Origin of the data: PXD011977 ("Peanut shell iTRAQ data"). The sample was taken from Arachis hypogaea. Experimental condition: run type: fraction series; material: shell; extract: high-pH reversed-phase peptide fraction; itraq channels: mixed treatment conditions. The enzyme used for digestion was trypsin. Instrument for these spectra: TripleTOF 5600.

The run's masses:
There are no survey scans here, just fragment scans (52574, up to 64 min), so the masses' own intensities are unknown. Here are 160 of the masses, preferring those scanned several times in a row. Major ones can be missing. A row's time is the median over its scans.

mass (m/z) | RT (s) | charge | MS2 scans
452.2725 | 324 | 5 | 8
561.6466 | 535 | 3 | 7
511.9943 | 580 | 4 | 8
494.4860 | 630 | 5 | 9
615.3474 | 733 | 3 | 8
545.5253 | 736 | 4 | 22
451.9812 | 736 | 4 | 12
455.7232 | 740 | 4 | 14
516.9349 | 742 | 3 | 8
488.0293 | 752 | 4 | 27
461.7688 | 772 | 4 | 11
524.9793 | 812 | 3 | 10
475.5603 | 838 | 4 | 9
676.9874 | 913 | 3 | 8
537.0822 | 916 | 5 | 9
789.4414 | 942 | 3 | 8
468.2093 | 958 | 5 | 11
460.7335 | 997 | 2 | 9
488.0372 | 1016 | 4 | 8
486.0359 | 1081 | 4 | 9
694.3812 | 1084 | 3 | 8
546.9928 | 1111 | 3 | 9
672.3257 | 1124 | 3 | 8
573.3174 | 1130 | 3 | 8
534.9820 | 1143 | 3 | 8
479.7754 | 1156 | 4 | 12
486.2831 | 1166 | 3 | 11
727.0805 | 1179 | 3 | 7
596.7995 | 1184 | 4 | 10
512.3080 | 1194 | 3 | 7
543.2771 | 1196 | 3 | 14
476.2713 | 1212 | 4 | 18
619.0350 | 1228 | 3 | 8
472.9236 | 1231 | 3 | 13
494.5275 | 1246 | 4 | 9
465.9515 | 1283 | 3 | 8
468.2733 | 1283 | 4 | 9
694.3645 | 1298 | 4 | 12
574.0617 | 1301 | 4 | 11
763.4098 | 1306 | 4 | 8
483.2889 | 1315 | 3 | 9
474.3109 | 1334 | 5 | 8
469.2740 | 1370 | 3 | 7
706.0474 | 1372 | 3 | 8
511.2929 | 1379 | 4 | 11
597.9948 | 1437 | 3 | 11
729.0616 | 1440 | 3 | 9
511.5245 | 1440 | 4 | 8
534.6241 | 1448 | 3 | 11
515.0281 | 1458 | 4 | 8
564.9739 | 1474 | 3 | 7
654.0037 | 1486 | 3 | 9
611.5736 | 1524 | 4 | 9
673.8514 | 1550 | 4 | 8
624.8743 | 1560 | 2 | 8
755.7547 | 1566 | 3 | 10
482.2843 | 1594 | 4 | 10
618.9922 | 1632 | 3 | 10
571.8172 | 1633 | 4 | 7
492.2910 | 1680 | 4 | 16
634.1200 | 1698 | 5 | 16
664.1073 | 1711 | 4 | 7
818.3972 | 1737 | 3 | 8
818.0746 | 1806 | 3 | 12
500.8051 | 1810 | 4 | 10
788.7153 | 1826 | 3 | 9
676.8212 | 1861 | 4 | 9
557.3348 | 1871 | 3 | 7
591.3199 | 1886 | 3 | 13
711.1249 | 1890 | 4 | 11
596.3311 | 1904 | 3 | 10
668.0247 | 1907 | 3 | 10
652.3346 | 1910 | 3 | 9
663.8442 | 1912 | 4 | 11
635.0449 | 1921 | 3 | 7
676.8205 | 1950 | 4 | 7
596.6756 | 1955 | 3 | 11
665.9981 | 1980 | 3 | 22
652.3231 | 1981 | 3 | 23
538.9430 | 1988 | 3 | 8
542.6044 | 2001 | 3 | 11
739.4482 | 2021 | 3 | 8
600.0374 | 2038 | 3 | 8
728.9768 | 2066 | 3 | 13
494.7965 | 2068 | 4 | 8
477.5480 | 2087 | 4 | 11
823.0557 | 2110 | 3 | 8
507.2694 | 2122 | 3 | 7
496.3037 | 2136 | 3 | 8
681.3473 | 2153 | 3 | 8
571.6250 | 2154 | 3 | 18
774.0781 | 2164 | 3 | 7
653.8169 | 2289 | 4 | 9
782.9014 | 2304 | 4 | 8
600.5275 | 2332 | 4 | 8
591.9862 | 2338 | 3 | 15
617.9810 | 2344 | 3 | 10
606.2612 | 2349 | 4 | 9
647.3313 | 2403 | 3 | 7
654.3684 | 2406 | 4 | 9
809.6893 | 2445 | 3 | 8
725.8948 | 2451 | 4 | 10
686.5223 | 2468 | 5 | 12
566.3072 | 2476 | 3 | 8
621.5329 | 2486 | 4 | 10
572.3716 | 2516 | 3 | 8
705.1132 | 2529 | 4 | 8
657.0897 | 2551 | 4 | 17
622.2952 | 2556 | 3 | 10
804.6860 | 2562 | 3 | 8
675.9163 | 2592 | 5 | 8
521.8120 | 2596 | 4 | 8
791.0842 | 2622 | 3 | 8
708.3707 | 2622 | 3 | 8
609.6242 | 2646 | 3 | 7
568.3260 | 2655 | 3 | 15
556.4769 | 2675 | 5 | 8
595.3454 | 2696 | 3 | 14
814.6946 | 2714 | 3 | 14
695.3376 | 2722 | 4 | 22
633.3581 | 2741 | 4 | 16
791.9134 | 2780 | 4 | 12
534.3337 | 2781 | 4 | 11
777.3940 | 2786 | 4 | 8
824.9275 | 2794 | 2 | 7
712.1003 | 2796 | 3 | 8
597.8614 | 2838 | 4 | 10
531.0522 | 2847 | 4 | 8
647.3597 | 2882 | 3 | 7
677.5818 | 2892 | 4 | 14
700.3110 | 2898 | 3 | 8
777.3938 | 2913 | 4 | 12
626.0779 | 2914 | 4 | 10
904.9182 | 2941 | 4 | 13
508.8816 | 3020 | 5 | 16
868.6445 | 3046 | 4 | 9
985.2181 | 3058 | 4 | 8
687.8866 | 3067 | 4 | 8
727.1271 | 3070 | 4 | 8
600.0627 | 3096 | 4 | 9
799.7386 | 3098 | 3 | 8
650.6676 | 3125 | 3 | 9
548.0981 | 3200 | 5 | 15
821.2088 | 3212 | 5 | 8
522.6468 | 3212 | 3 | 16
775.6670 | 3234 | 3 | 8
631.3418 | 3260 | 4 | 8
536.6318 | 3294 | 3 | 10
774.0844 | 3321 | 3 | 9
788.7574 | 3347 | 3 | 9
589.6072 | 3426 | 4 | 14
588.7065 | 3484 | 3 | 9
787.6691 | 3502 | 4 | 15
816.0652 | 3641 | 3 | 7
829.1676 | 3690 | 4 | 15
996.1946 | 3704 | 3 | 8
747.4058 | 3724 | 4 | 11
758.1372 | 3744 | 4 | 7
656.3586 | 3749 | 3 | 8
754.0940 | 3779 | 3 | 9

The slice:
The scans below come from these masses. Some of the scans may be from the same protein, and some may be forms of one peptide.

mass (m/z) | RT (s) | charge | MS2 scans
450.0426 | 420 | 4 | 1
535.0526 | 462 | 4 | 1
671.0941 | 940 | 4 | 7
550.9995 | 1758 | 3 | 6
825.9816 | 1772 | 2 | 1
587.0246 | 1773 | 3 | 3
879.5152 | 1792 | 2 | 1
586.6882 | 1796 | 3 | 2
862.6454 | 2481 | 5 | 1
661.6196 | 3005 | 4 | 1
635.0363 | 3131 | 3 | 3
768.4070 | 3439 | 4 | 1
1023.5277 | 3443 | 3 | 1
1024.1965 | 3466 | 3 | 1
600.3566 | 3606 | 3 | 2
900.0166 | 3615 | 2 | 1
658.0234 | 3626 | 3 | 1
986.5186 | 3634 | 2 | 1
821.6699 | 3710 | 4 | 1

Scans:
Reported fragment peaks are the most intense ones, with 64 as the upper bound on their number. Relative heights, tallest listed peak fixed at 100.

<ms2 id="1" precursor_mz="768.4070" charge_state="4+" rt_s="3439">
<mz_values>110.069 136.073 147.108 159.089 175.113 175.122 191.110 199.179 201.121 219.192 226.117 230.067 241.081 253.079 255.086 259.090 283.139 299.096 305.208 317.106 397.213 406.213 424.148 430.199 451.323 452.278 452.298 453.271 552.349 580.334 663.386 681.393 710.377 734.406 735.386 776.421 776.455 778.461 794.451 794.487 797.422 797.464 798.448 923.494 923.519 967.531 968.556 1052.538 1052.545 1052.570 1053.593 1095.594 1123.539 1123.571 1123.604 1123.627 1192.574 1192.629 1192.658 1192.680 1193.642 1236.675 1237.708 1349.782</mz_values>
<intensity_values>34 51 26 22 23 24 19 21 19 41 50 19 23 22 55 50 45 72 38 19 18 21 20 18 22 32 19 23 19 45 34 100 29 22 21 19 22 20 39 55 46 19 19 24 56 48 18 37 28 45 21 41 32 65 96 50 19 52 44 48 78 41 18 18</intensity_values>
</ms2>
Labelled peaks:
175.12	y1
406.21	y3-NH3
430.20	int. LNN(+0.98)S
452.28	b1
552.35	a2
580.33	b2
663.39	b3-H2O
681.39	b3
710.38	y6
776.46	b4-H2O
794.49	b4
797.42	y7
923.52	b5
967.53	y9
1052.55	b6
1095.59	y10
1123.60	b7
1192.63	y11
1193.64	y11 iso1
1236.68	b8
1349.78	b9
Leading candidate: (+304.21)-FQTLEEAIILNN(+0.98)SVPQGLSSSIFTR at M+1 (40%); or (+304.21)-FQTLEEAIILN(+0.98)NSVPQGLSSSIFTR at M+1 (35%); or (+304.21)-FQTLEEAIILN(+0.98)N(+0.98)SVPQGLSSSIFTR (10%)
Either deamidation, or the instrument picked a heavier isotope.

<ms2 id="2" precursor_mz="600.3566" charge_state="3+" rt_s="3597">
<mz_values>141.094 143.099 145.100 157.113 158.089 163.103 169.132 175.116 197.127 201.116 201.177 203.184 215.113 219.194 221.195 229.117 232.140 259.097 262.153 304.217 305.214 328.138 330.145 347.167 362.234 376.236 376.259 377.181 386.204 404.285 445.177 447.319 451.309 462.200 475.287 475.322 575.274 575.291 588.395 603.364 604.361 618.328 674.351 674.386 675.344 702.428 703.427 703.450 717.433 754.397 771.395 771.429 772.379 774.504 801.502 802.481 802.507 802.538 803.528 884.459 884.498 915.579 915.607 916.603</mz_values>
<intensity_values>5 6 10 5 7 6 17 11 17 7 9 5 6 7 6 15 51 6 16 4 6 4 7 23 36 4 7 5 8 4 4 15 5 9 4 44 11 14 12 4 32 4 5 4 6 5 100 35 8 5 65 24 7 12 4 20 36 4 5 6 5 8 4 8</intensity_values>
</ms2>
Labelled peaks:
158.09	y1-NH3
169.13	int. PV-CO
175.12	y1
197.13	int. PV
215.11	y2-NH3
229.12	int. LD
232.14	y2
305.21	whole tag
330.15	y3-NH3
347.17	y3
362.23	b1
386.20	y7++
447.32	a2
462.20	y4
475.32	b2
575.27	y5
588.40	b3
674.35	y6
703.43	b4
771.40	y7
774.50	a5
802.51	b5
884.50	y8
915.58	b6
Leading candidate: (+304.21)-GILDVLLPVLDDGR (99%)

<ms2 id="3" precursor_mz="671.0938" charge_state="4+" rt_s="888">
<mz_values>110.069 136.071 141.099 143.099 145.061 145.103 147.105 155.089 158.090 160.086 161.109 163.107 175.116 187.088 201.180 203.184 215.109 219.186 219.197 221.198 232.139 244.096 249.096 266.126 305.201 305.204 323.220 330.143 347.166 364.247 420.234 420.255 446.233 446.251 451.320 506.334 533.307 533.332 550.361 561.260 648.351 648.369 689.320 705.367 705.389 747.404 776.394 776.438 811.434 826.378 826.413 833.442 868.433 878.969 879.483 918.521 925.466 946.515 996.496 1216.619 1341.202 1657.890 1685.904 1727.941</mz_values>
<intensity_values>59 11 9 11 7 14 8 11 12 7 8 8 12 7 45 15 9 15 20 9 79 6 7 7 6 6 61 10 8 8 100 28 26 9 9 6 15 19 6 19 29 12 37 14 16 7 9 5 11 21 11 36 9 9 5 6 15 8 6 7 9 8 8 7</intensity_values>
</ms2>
Labelled peaks: -
Leading candidate: none found

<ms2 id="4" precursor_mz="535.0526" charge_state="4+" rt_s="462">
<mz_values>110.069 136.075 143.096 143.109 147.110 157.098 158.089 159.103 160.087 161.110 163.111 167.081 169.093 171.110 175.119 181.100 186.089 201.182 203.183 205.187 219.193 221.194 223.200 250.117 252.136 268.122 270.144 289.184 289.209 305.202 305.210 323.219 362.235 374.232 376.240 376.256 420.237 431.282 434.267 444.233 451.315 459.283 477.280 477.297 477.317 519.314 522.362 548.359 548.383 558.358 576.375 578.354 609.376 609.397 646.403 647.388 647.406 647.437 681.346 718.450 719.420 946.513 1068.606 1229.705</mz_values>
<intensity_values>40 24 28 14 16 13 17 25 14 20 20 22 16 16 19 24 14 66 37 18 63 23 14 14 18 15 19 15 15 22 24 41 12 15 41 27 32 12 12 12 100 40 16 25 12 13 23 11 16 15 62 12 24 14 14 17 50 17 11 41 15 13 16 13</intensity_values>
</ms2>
Labelled peaks:
305.20	y3++
376.26	b1
522.36	y2
548.38	a3
558.36	b3-H2O
576.38	b3
609.40	y3
647.41	b4
718.45	b5
Leading candidate: (+304.21)-ATVAAPTAAPSTNASAK(+304.21) (99%)

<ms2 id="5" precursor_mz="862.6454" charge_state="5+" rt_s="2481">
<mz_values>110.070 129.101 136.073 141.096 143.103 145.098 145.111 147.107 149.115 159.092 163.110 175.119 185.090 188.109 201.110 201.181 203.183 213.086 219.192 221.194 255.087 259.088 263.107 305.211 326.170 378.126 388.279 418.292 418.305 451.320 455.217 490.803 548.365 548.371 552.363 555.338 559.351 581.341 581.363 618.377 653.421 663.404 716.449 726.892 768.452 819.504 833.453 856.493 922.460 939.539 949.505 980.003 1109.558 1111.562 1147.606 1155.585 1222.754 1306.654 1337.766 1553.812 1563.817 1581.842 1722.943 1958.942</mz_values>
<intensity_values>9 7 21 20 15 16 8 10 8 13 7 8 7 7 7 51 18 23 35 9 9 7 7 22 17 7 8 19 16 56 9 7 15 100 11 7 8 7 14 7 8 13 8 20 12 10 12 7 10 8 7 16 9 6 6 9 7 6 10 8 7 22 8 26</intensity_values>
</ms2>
Labelled peaks:
305.21	whole tag
326.17	int. PDL
451.32	y1
455.22	int. PDLE
490.80	b3++
548.37	y2
663.40	y3
726.89	b7++
819.50	y5
922.46	b10++
1337.77	b6
1563.82	b8-H2O
1581.84	b8
1958.94	b11
Leading candidate: (+304.21)-K(+304.21)NEELDDEFDDFLGSK(+304.21)PDLELQGVDPK(+304.21) (90%)

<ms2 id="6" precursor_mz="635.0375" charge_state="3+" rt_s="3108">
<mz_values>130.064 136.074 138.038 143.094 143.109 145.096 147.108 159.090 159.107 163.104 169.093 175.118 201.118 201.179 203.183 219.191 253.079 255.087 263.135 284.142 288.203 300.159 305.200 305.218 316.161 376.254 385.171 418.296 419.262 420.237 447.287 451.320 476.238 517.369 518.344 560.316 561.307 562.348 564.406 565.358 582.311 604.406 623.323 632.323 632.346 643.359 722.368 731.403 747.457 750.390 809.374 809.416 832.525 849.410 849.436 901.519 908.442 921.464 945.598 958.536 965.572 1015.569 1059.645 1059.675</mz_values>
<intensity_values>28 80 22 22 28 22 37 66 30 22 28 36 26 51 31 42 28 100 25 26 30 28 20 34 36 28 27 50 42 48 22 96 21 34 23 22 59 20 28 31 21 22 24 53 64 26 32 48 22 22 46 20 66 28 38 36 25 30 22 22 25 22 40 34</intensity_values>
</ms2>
Labelled peaks:
175.12	y1
288.20	y2
418.30	b1
517.37	b2
561.31	y5
604.41	b3
632.35	y6
731.40	y7
832.53	b5
901.52	y9
945.60	b6
958.54	y10
1059.65	b8
Leading candidate: (+304.21)-LVSLDIGGLVAGSELR (99%)

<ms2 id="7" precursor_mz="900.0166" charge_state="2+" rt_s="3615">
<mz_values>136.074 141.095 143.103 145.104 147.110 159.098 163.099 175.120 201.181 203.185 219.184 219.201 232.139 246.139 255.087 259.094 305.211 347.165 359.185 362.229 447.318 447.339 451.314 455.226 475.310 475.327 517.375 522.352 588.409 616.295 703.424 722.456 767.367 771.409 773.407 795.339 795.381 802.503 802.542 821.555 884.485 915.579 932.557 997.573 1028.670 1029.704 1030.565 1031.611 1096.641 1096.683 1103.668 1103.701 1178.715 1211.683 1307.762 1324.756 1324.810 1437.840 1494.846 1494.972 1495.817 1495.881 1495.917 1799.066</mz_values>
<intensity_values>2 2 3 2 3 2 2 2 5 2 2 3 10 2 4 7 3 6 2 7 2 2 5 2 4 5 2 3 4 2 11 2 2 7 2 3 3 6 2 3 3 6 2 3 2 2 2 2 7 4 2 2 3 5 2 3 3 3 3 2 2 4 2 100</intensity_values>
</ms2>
The same neutral mass as scan 2, in a different charge state and at about the same time. Shared peaks include that scan's b4, b5, b6, y1, y2, y3, y7 and y8.
Labelled peaks:
175.12	y1
232.14	y2
347.17	y3
362.23	b1
447.32	a2
475.31	b2
588.41	b3
703.42	b4
771.41	y7
802.50	b5
884.49	y8
915.58	b6
997.57	y9
1028.67	b7
1096.64	y10
1211.68	y11
1324.76	y12
1437.84	y13
1799.07	p
Leading candidate: (+304.21)-GILDVLLPVLDDGR (99%)

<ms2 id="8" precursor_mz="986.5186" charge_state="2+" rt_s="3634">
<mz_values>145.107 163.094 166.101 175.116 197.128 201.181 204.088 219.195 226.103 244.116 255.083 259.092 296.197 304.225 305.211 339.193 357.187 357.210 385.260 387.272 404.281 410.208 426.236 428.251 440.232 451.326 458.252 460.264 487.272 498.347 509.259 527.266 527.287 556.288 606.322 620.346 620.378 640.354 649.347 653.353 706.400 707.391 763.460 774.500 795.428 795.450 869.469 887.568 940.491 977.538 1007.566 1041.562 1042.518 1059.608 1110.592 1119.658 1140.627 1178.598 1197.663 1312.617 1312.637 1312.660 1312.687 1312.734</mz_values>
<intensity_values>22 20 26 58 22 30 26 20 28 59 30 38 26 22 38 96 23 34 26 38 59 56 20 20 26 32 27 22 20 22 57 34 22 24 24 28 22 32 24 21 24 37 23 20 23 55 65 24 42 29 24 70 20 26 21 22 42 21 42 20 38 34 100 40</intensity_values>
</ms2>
Labelled peaks:
175.12	y1
305.21	whole tag
404.28	b1
620.35	b3
707.39	b4
795.45	y6
977.54	p-H2O++
Leading candidate: (+304.21)-VTDSEILDLVNFFR (90%)

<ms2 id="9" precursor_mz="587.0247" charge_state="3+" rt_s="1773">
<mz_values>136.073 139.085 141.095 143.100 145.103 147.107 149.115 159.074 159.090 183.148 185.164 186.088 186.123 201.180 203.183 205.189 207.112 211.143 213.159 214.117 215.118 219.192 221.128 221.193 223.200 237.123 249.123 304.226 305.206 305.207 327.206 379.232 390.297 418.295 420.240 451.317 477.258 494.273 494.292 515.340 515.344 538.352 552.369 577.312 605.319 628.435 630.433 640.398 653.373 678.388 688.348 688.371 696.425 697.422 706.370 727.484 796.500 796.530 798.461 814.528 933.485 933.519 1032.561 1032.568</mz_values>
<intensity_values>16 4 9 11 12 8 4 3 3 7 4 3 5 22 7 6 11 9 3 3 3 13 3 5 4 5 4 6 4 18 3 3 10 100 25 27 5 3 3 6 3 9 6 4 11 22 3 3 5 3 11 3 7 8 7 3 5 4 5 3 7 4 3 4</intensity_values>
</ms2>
Labelled peaks:
390.30	a1
418.30	b1
451.32	y1
515.34	b2
552.37	y2
628.44	b3
696.43	y4
697.42	y4 iso1
796.53	b5-H2O
814.53	b5
Leading candidate: (+304.21)-IPLVSFTGSTK(+304.21) at M+1 (99%)

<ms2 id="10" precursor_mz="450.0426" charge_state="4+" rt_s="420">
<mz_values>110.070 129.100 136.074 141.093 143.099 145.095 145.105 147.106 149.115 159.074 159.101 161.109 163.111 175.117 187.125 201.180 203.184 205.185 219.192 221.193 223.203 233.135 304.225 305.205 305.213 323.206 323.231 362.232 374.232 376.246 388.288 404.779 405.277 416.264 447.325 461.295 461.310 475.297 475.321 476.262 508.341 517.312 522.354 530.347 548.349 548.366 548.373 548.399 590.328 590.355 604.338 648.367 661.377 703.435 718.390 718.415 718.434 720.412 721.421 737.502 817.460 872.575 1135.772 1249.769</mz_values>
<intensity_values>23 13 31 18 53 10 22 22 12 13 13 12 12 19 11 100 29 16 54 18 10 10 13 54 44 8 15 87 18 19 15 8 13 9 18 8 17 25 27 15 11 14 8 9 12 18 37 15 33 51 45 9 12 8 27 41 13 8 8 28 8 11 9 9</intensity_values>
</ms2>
Labelled peaks:
305.21	whole tag
362.23	b1
447.33	a2
475.32	b2
548.37	y2
590.36	b3
661.38	b4
718.42	b5
817.46	b6
1249.77	b7
Leading candidate: (+304.21)-GIDAGVK(+304.21)PK(+304.21) (99%)

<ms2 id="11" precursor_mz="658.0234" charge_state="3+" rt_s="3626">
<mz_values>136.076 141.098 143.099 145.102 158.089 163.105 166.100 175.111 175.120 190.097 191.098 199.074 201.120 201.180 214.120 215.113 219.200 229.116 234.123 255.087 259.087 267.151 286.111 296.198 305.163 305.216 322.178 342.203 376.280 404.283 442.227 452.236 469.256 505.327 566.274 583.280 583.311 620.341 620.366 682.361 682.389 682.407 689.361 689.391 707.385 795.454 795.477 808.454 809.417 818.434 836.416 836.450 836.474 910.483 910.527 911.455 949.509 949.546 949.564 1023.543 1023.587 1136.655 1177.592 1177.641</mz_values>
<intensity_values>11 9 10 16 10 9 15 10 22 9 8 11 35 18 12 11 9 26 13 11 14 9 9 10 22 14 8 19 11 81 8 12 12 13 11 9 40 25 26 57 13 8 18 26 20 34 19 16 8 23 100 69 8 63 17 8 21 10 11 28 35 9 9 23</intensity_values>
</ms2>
Same neutral mass as scan 8, at another charge and at about the same time. Shared peaks include scan 8's b1, b4, y1 and y6.
Labelled peaks:
158.09	y1-NH3
175.12	y1
214.12	int. VN
305.16	y2-NH3
305.22	whole tag
342.20	int. ILD
376.28	a1
404.28	b1
452.24	y3-NH3
469.26	y3
505.33	b2
566.27	y4-NH3
620.37	b3
682.36	y5
689.39	b4-H2O
707.39	b4
795.45	y6
818.43	b5-H2O
836.42	b5
910.48	y7
949.51	b6
1023.54	y8
1136.66	y9
1177.64	b8
Leading candidate: (+304.21)-VTDSEILDLVNFFR (99%)

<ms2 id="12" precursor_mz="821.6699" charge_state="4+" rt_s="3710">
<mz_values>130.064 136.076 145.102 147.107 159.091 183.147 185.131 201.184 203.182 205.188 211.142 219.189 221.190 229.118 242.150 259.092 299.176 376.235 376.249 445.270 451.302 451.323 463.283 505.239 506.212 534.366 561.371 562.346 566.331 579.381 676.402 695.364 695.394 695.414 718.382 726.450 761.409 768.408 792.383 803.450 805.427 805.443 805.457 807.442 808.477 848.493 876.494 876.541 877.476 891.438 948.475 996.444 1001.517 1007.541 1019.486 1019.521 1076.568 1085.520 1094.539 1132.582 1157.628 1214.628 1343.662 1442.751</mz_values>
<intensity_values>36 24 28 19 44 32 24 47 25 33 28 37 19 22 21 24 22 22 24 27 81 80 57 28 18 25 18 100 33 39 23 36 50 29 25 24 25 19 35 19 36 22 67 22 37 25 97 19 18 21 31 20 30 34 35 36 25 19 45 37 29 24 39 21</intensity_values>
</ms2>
Labelled peaks:
136.08	imm Y
242.15	int. GLA
451.32	y1
695.39	y3
792.38	b9
805.43	y12-NH3++
808.48	y4
891.44	b10
948.48	b11
1019.49	b12
1076.57	y19++
1132.58	b13
1157.63	y7
1214.63	y8
1343.66	y9
1442.75	y10
Leading candidate: FGGMGTGLAVGALAGAVGGIALVEGADYLEDK(+304.21) (90%)

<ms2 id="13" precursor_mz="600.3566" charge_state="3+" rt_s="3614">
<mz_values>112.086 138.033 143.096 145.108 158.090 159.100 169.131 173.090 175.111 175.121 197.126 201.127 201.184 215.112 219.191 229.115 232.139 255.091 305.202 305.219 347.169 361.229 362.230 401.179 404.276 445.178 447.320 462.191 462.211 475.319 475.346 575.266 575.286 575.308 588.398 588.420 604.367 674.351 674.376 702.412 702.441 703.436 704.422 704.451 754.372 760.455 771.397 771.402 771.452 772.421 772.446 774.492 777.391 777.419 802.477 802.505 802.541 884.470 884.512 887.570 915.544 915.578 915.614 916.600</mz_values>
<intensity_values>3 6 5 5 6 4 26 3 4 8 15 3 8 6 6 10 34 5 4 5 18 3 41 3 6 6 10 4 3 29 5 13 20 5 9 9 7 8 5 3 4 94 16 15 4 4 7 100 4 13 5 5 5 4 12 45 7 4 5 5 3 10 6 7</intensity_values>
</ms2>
Same precursor as scan 2 and at about the same time. Shared peaks include scan 2's b6, y1, y2, y3, y4, y5, y6 and y7.
Labelled peaks:
112.09	imm R-NH3
158.09	y1-NH3
175.12	y1
215.11	y2-NH3
232.14	y2
347.17	y3
362.23	b1
447.32	a2
462.19	y4
475.32	b2
575.29	y5
588.40	b3
674.35	y6
703.44	b4
754.37	y7-NH3
771.40	y7
802.51	b5
884.47	y8
915.58	b6
Leading candidate: (+304.21)-GILDVLLPVLDDGR (99%)

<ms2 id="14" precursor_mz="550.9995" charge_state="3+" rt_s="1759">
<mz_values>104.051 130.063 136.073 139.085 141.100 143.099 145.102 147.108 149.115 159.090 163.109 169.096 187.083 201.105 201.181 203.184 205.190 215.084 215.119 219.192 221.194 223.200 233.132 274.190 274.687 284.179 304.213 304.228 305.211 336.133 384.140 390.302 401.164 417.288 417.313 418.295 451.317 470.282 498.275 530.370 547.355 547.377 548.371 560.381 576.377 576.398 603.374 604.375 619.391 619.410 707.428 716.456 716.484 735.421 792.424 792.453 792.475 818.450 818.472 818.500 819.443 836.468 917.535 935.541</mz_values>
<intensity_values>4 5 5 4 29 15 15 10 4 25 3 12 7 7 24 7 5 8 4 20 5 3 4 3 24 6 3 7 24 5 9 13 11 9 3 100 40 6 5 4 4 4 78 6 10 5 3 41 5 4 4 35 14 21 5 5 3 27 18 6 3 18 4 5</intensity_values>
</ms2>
Labelled peaks:
104.05	imm M
159.09	imm W
169.10	int. PA
274.69	y2++
305.21	whole tag
390.30	a1
418.30	b1
451.32	y1
548.37	y2
576.38	a2
604.38	b2
619.41	y3
707.43	a3
716.46	y4
735.42	b3
818.45	b4-H2O
836.47	b4
917.54	b5-H2O
935.54	b5
Leading candidate: (+304.21)-IWMTVPAPK(+304.21) (99%)

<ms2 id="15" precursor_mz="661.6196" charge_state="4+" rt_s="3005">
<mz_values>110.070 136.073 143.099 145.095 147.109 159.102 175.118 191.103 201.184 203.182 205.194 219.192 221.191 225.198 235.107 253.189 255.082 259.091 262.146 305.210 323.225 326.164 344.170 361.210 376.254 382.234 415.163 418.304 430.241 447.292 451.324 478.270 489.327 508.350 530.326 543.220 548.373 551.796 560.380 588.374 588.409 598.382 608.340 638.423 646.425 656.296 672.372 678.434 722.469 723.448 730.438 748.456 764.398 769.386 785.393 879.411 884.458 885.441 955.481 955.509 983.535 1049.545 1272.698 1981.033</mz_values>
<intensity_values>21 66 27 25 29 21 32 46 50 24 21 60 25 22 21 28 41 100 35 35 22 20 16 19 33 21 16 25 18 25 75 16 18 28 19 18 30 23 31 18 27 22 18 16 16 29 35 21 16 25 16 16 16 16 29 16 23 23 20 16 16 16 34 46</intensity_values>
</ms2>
Labelled peaks:
110.07	imm H
136.07	imm Y
418.30	b1
451.32	y1
478.27	b6++
489.33	b2
551.80	b7++
588.41	b3
598.38	y2
608.34	b8++
672.37	b10++
955.51	b6
1272.70	b9
Leading candidate: (+304.21)-IAVHN(+0.98)DFLGAYAVQQLFK(+304.21) (95%)

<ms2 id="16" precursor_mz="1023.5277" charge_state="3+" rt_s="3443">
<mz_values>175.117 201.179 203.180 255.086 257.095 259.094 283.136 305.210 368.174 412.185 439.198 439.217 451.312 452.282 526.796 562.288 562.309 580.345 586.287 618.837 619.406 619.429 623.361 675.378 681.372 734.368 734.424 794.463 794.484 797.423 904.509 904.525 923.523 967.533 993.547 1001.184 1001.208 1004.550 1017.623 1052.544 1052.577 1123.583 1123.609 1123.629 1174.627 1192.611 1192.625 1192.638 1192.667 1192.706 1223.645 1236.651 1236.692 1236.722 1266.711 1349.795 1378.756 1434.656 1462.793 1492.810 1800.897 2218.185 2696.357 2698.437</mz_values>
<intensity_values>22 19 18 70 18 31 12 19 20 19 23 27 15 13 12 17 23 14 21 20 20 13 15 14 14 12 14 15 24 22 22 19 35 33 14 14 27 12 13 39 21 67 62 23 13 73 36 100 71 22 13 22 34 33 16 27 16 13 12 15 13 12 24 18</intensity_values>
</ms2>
Labelled peaks:
175.12	y1
452.28	b1
580.35	b2
623.36	y5
681.37	y13-NH3++
794.46	b4
797.42	y7
923.52	b5
967.53	y9
1052.54	b6
1123.58	b7
1174.63	y11-H2O
1192.64	y11
1236.65	y23-NH3++
1236.69	b8
1349.80	b9
1378.76	y13
1492.81	y14
Leading candidate: (+304.21)-FQTLEEAIILNNSVPQGLSSSIFTR (99%)

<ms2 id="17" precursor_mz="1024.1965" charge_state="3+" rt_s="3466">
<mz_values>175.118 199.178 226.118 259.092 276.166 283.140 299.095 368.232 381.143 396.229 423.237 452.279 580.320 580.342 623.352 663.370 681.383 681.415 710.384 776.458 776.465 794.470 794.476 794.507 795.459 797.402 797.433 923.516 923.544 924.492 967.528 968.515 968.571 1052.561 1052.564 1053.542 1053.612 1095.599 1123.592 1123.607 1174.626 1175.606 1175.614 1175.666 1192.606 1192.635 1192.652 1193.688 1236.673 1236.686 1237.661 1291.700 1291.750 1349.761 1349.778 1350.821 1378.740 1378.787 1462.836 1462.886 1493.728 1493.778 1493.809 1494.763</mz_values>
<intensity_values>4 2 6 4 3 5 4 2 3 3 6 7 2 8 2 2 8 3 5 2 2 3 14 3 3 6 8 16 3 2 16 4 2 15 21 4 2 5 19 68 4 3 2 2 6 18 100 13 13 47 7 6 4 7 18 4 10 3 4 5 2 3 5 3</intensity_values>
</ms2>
Labelled peaks:
175.12	y1
276.17	y2
283.14	int. PQG
423.24	y3
452.28	b1
580.34	b2
623.35	y5
663.37	b3-H2O
681.38	b3
710.38	y6
776.46	b4-H2O
794.47	b4
797.40	y7
923.52	b5
967.53	y9
1052.56	b6
1095.60	y10
1123.59	b7
1174.63	y11-H2O
1175.61	y11-NH3
1192.64	y11
1236.67	b8
1291.70	y12
1349.76	b9
1378.74	y13
1462.84	b10
1493.78	y14
Leading candidate: (+304.21)-FQTLEEAIILNN(+0.98)SVPQGLSSSIFTR at M+1 (50%); or (+304.21)-FQTLEEAIILN(+0.98)N(+0.98)SVPQGLSSSIFTR (30%); or (+304.21)-FQTLEEAIILN(+0.98)NSVPQGLSSSIFTR at M+1 (10%)
Either deamidation, or the instrument picked a heavier isotope.

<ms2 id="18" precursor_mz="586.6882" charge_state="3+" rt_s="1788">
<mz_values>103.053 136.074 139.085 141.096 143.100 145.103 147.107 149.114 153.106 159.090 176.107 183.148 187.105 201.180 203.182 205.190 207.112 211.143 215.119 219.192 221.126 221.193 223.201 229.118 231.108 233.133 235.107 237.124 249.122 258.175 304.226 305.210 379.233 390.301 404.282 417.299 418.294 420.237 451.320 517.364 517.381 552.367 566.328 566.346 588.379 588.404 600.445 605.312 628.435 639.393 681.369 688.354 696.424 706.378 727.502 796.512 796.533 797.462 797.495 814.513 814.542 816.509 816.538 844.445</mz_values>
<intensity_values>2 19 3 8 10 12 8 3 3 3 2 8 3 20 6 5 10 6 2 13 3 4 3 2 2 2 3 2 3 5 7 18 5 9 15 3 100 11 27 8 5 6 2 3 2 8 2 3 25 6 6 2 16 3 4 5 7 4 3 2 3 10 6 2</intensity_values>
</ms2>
Labelled peaks:
183.15	int. PL-CO
207.11	int. SF-CO
211.14	int. PL
235.11	int. SF
249.12	int. FT
390.30	a1
418.29	b1
451.32	y1
552.37	y2
600.45	a3
628.44	b3
639.39	y3
696.42	y4
727.50	b4
796.53	b5-H2O
797.46	y5
814.54	b5
Leading candidate: (+304.21)-IPLVSFTGSTK(+304.21) (99%)

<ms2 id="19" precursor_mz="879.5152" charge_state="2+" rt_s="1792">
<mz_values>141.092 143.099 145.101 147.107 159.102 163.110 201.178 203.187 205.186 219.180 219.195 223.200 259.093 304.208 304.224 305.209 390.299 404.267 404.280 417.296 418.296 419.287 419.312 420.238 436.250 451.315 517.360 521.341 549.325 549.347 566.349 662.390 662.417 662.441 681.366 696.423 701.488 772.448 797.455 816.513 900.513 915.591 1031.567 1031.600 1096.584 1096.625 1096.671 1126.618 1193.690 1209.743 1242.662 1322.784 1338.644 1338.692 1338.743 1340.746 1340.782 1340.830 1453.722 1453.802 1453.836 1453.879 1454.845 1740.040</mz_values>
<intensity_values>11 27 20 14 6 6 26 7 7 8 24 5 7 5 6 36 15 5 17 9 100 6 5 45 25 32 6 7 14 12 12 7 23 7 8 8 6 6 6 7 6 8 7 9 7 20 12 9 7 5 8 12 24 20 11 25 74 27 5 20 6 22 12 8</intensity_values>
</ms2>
Same neutral mass as scan 18, in a different charge state and at about the same time. Recurring here: scan 18's b1, y1, y4 and y5.
Labelled peaks:
390.30	a1
418.30	b1
451.32	y1
696.42	y4
797.46	y5
1031.57	y7
1322.78	y10-H2O
1340.78	y10
Leading candidate: (+304.21)-IPLVSFTGSTK(+304.21) (98%)

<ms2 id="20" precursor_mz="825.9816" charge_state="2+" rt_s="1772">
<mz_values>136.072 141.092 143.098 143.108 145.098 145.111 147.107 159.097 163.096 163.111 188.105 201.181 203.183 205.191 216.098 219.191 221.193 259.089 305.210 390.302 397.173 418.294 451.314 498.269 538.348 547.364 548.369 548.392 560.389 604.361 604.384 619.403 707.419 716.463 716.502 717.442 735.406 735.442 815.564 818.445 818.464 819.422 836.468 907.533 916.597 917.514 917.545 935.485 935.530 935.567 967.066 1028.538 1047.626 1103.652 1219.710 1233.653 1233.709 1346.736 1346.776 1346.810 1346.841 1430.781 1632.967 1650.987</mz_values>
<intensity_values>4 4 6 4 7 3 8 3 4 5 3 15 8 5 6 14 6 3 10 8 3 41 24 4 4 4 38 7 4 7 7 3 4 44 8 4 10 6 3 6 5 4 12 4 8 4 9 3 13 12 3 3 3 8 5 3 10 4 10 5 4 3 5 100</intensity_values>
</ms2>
Same neutral mass as scan 14, at another charge and at about the same time. Recurring here: that scan's b2, b3, b4, b5, y1, y2, y3 and y4.
Labelled peaks:
305.21	whole tag
390.30	a1
418.29	b1
451.31	y1
548.37	y2
604.38	b2
619.40	y3
707.42	a3
716.46	y4
735.41	b3
818.45	b4-H2O
836.47	b4
907.53	a5
917.51	b5-H2O
935.53	b5
1047.63	y7
1233.71	y8
1650.99	p
Leading candidate: (+304.21)-IWMTVPAPK(+304.21) (99%)

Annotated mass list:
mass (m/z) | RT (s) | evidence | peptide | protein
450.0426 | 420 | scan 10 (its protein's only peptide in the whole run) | (+304.21)-GIDAGVK(+304.21)PK(+304.21) | Carboxypeptidase (A0A444XDS2) (rests on one peptide)
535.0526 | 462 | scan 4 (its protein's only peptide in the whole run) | (+304.21)-ATVAAPTAAPSTNASAK(+304.21) | CHORD domain-containing protein (A0A444XVZ1) (rests on one peptide)
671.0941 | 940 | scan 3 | not assigned | -
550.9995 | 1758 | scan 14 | (+304.21)-IWMTVPAPK(+304.21) | Aldehyde dehydrogenase family 7 member A1 (A0A445A1D6)
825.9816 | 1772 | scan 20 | (+304.21)-IWMTVPAPK(+304.21) | Aldehyde dehydrogenase family 7 member A1 (A0A445A1D6)
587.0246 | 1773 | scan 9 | (+304.21)-IPLVSFTGSTK(+304.21) at M+1 | Aldehyde dehydrogenase family 7 member A1 (A0A445A1D6)
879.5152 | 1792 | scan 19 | (+304.21)-IPLVSFTGSTK(+304.21) | Aldehyde dehydrogenase family 7 member A1 (A0A445A1D6)
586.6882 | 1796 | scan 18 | (+304.21)-IPLVSFTGSTK(+304.21) | Aldehyde dehydrogenase family 7 member A1 (A0A445A1D6)
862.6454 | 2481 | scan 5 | (+304.21)-K(+304.21)NEELDDEFDDFLGSK(+304.21)PDLELQGVDPK(+304.21) | Single-stranded DNA-binding protein (A0A444XKB8)
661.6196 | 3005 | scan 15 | (+304.21)-IAVHN(+0.98)DFLGAYAVQQLFK(+304.21) | Single-stranded DNA-binding protein (A0A444XKB8)
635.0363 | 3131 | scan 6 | (+304.21)-LVSLDIGGLVAGSELR | Jacalin-type lectin domain-containing protein (A0A444ZPU9)
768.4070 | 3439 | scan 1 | (+304.21)-FQTLEEAIILNN(+0.98)SVPQGLSSSIFTR at M+1 (uncertain) | Aldehyde dehydrogenase family 7 member A1 (A0A445A1D6)
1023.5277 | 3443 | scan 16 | (+304.21)-FQTLEEAIILNNSVPQGLSSSIFTR | Aldehyde dehydrogenase family 7 member A1 (A0A445A1D6)
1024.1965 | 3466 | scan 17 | (+304.21)-FQTLEEAIILNN(+0.98)SVPQGLSSSIFTR at M+1 (uncertain) | Aldehyde dehydrogenase family 7 member A1 (A0A445A1D6)
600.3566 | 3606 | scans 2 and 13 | (+304.21)-GILDVLLPVLDDGR | Jacalin-type lectin domain-containing protein (A0A444ZPU9)
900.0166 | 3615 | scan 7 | (+304.21)-GILDVLLPVLDDGR | Jacalin-type lectin domain-containing protein (A0A444ZPU9)
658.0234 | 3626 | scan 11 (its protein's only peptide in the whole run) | (+304.21)-VTDSEILDLVNFFR | DYW domain-containing protein (A0A445B7P4) (rests on one peptide)
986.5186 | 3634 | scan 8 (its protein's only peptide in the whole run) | (+304.21)-VTDSEILDLVNFFR | DYW domain-containing protein (A0A445B7P4) (rests on one peptide)
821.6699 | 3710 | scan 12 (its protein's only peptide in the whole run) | FGGMGTGLAVGALAGAVGGIALVEGADYLEDK(+304.21) | C2 domain-containing protein (A0A445CZ41) (rests on one peptide)

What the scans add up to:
- Scans 1, 9, 14, 16, 17, 18, 19 and 20: 3 peptides of Aldehyde dehydrogenase family 7 member A1 (Ahy_B03g065343, A0A445A1D6). These scans cover residues 71-79, 237-247 and 415-439 of its 516 residues.
- Scans 2, 6, 7 and 13: 2 peptides of Jacalin-type lectin domain-containing protein (Ahy_B04g073188, A0A444ZPU9). These scans cover residues 268-283 and 718-731 of its 903 residues.
- Scans 5 and 15: 2 peptides of Single-stranded DNA-binding protein (Ahy_B09g096389, A0A444XKB8). These scans cover residues 109-135 and 197-214 of its 284 residues.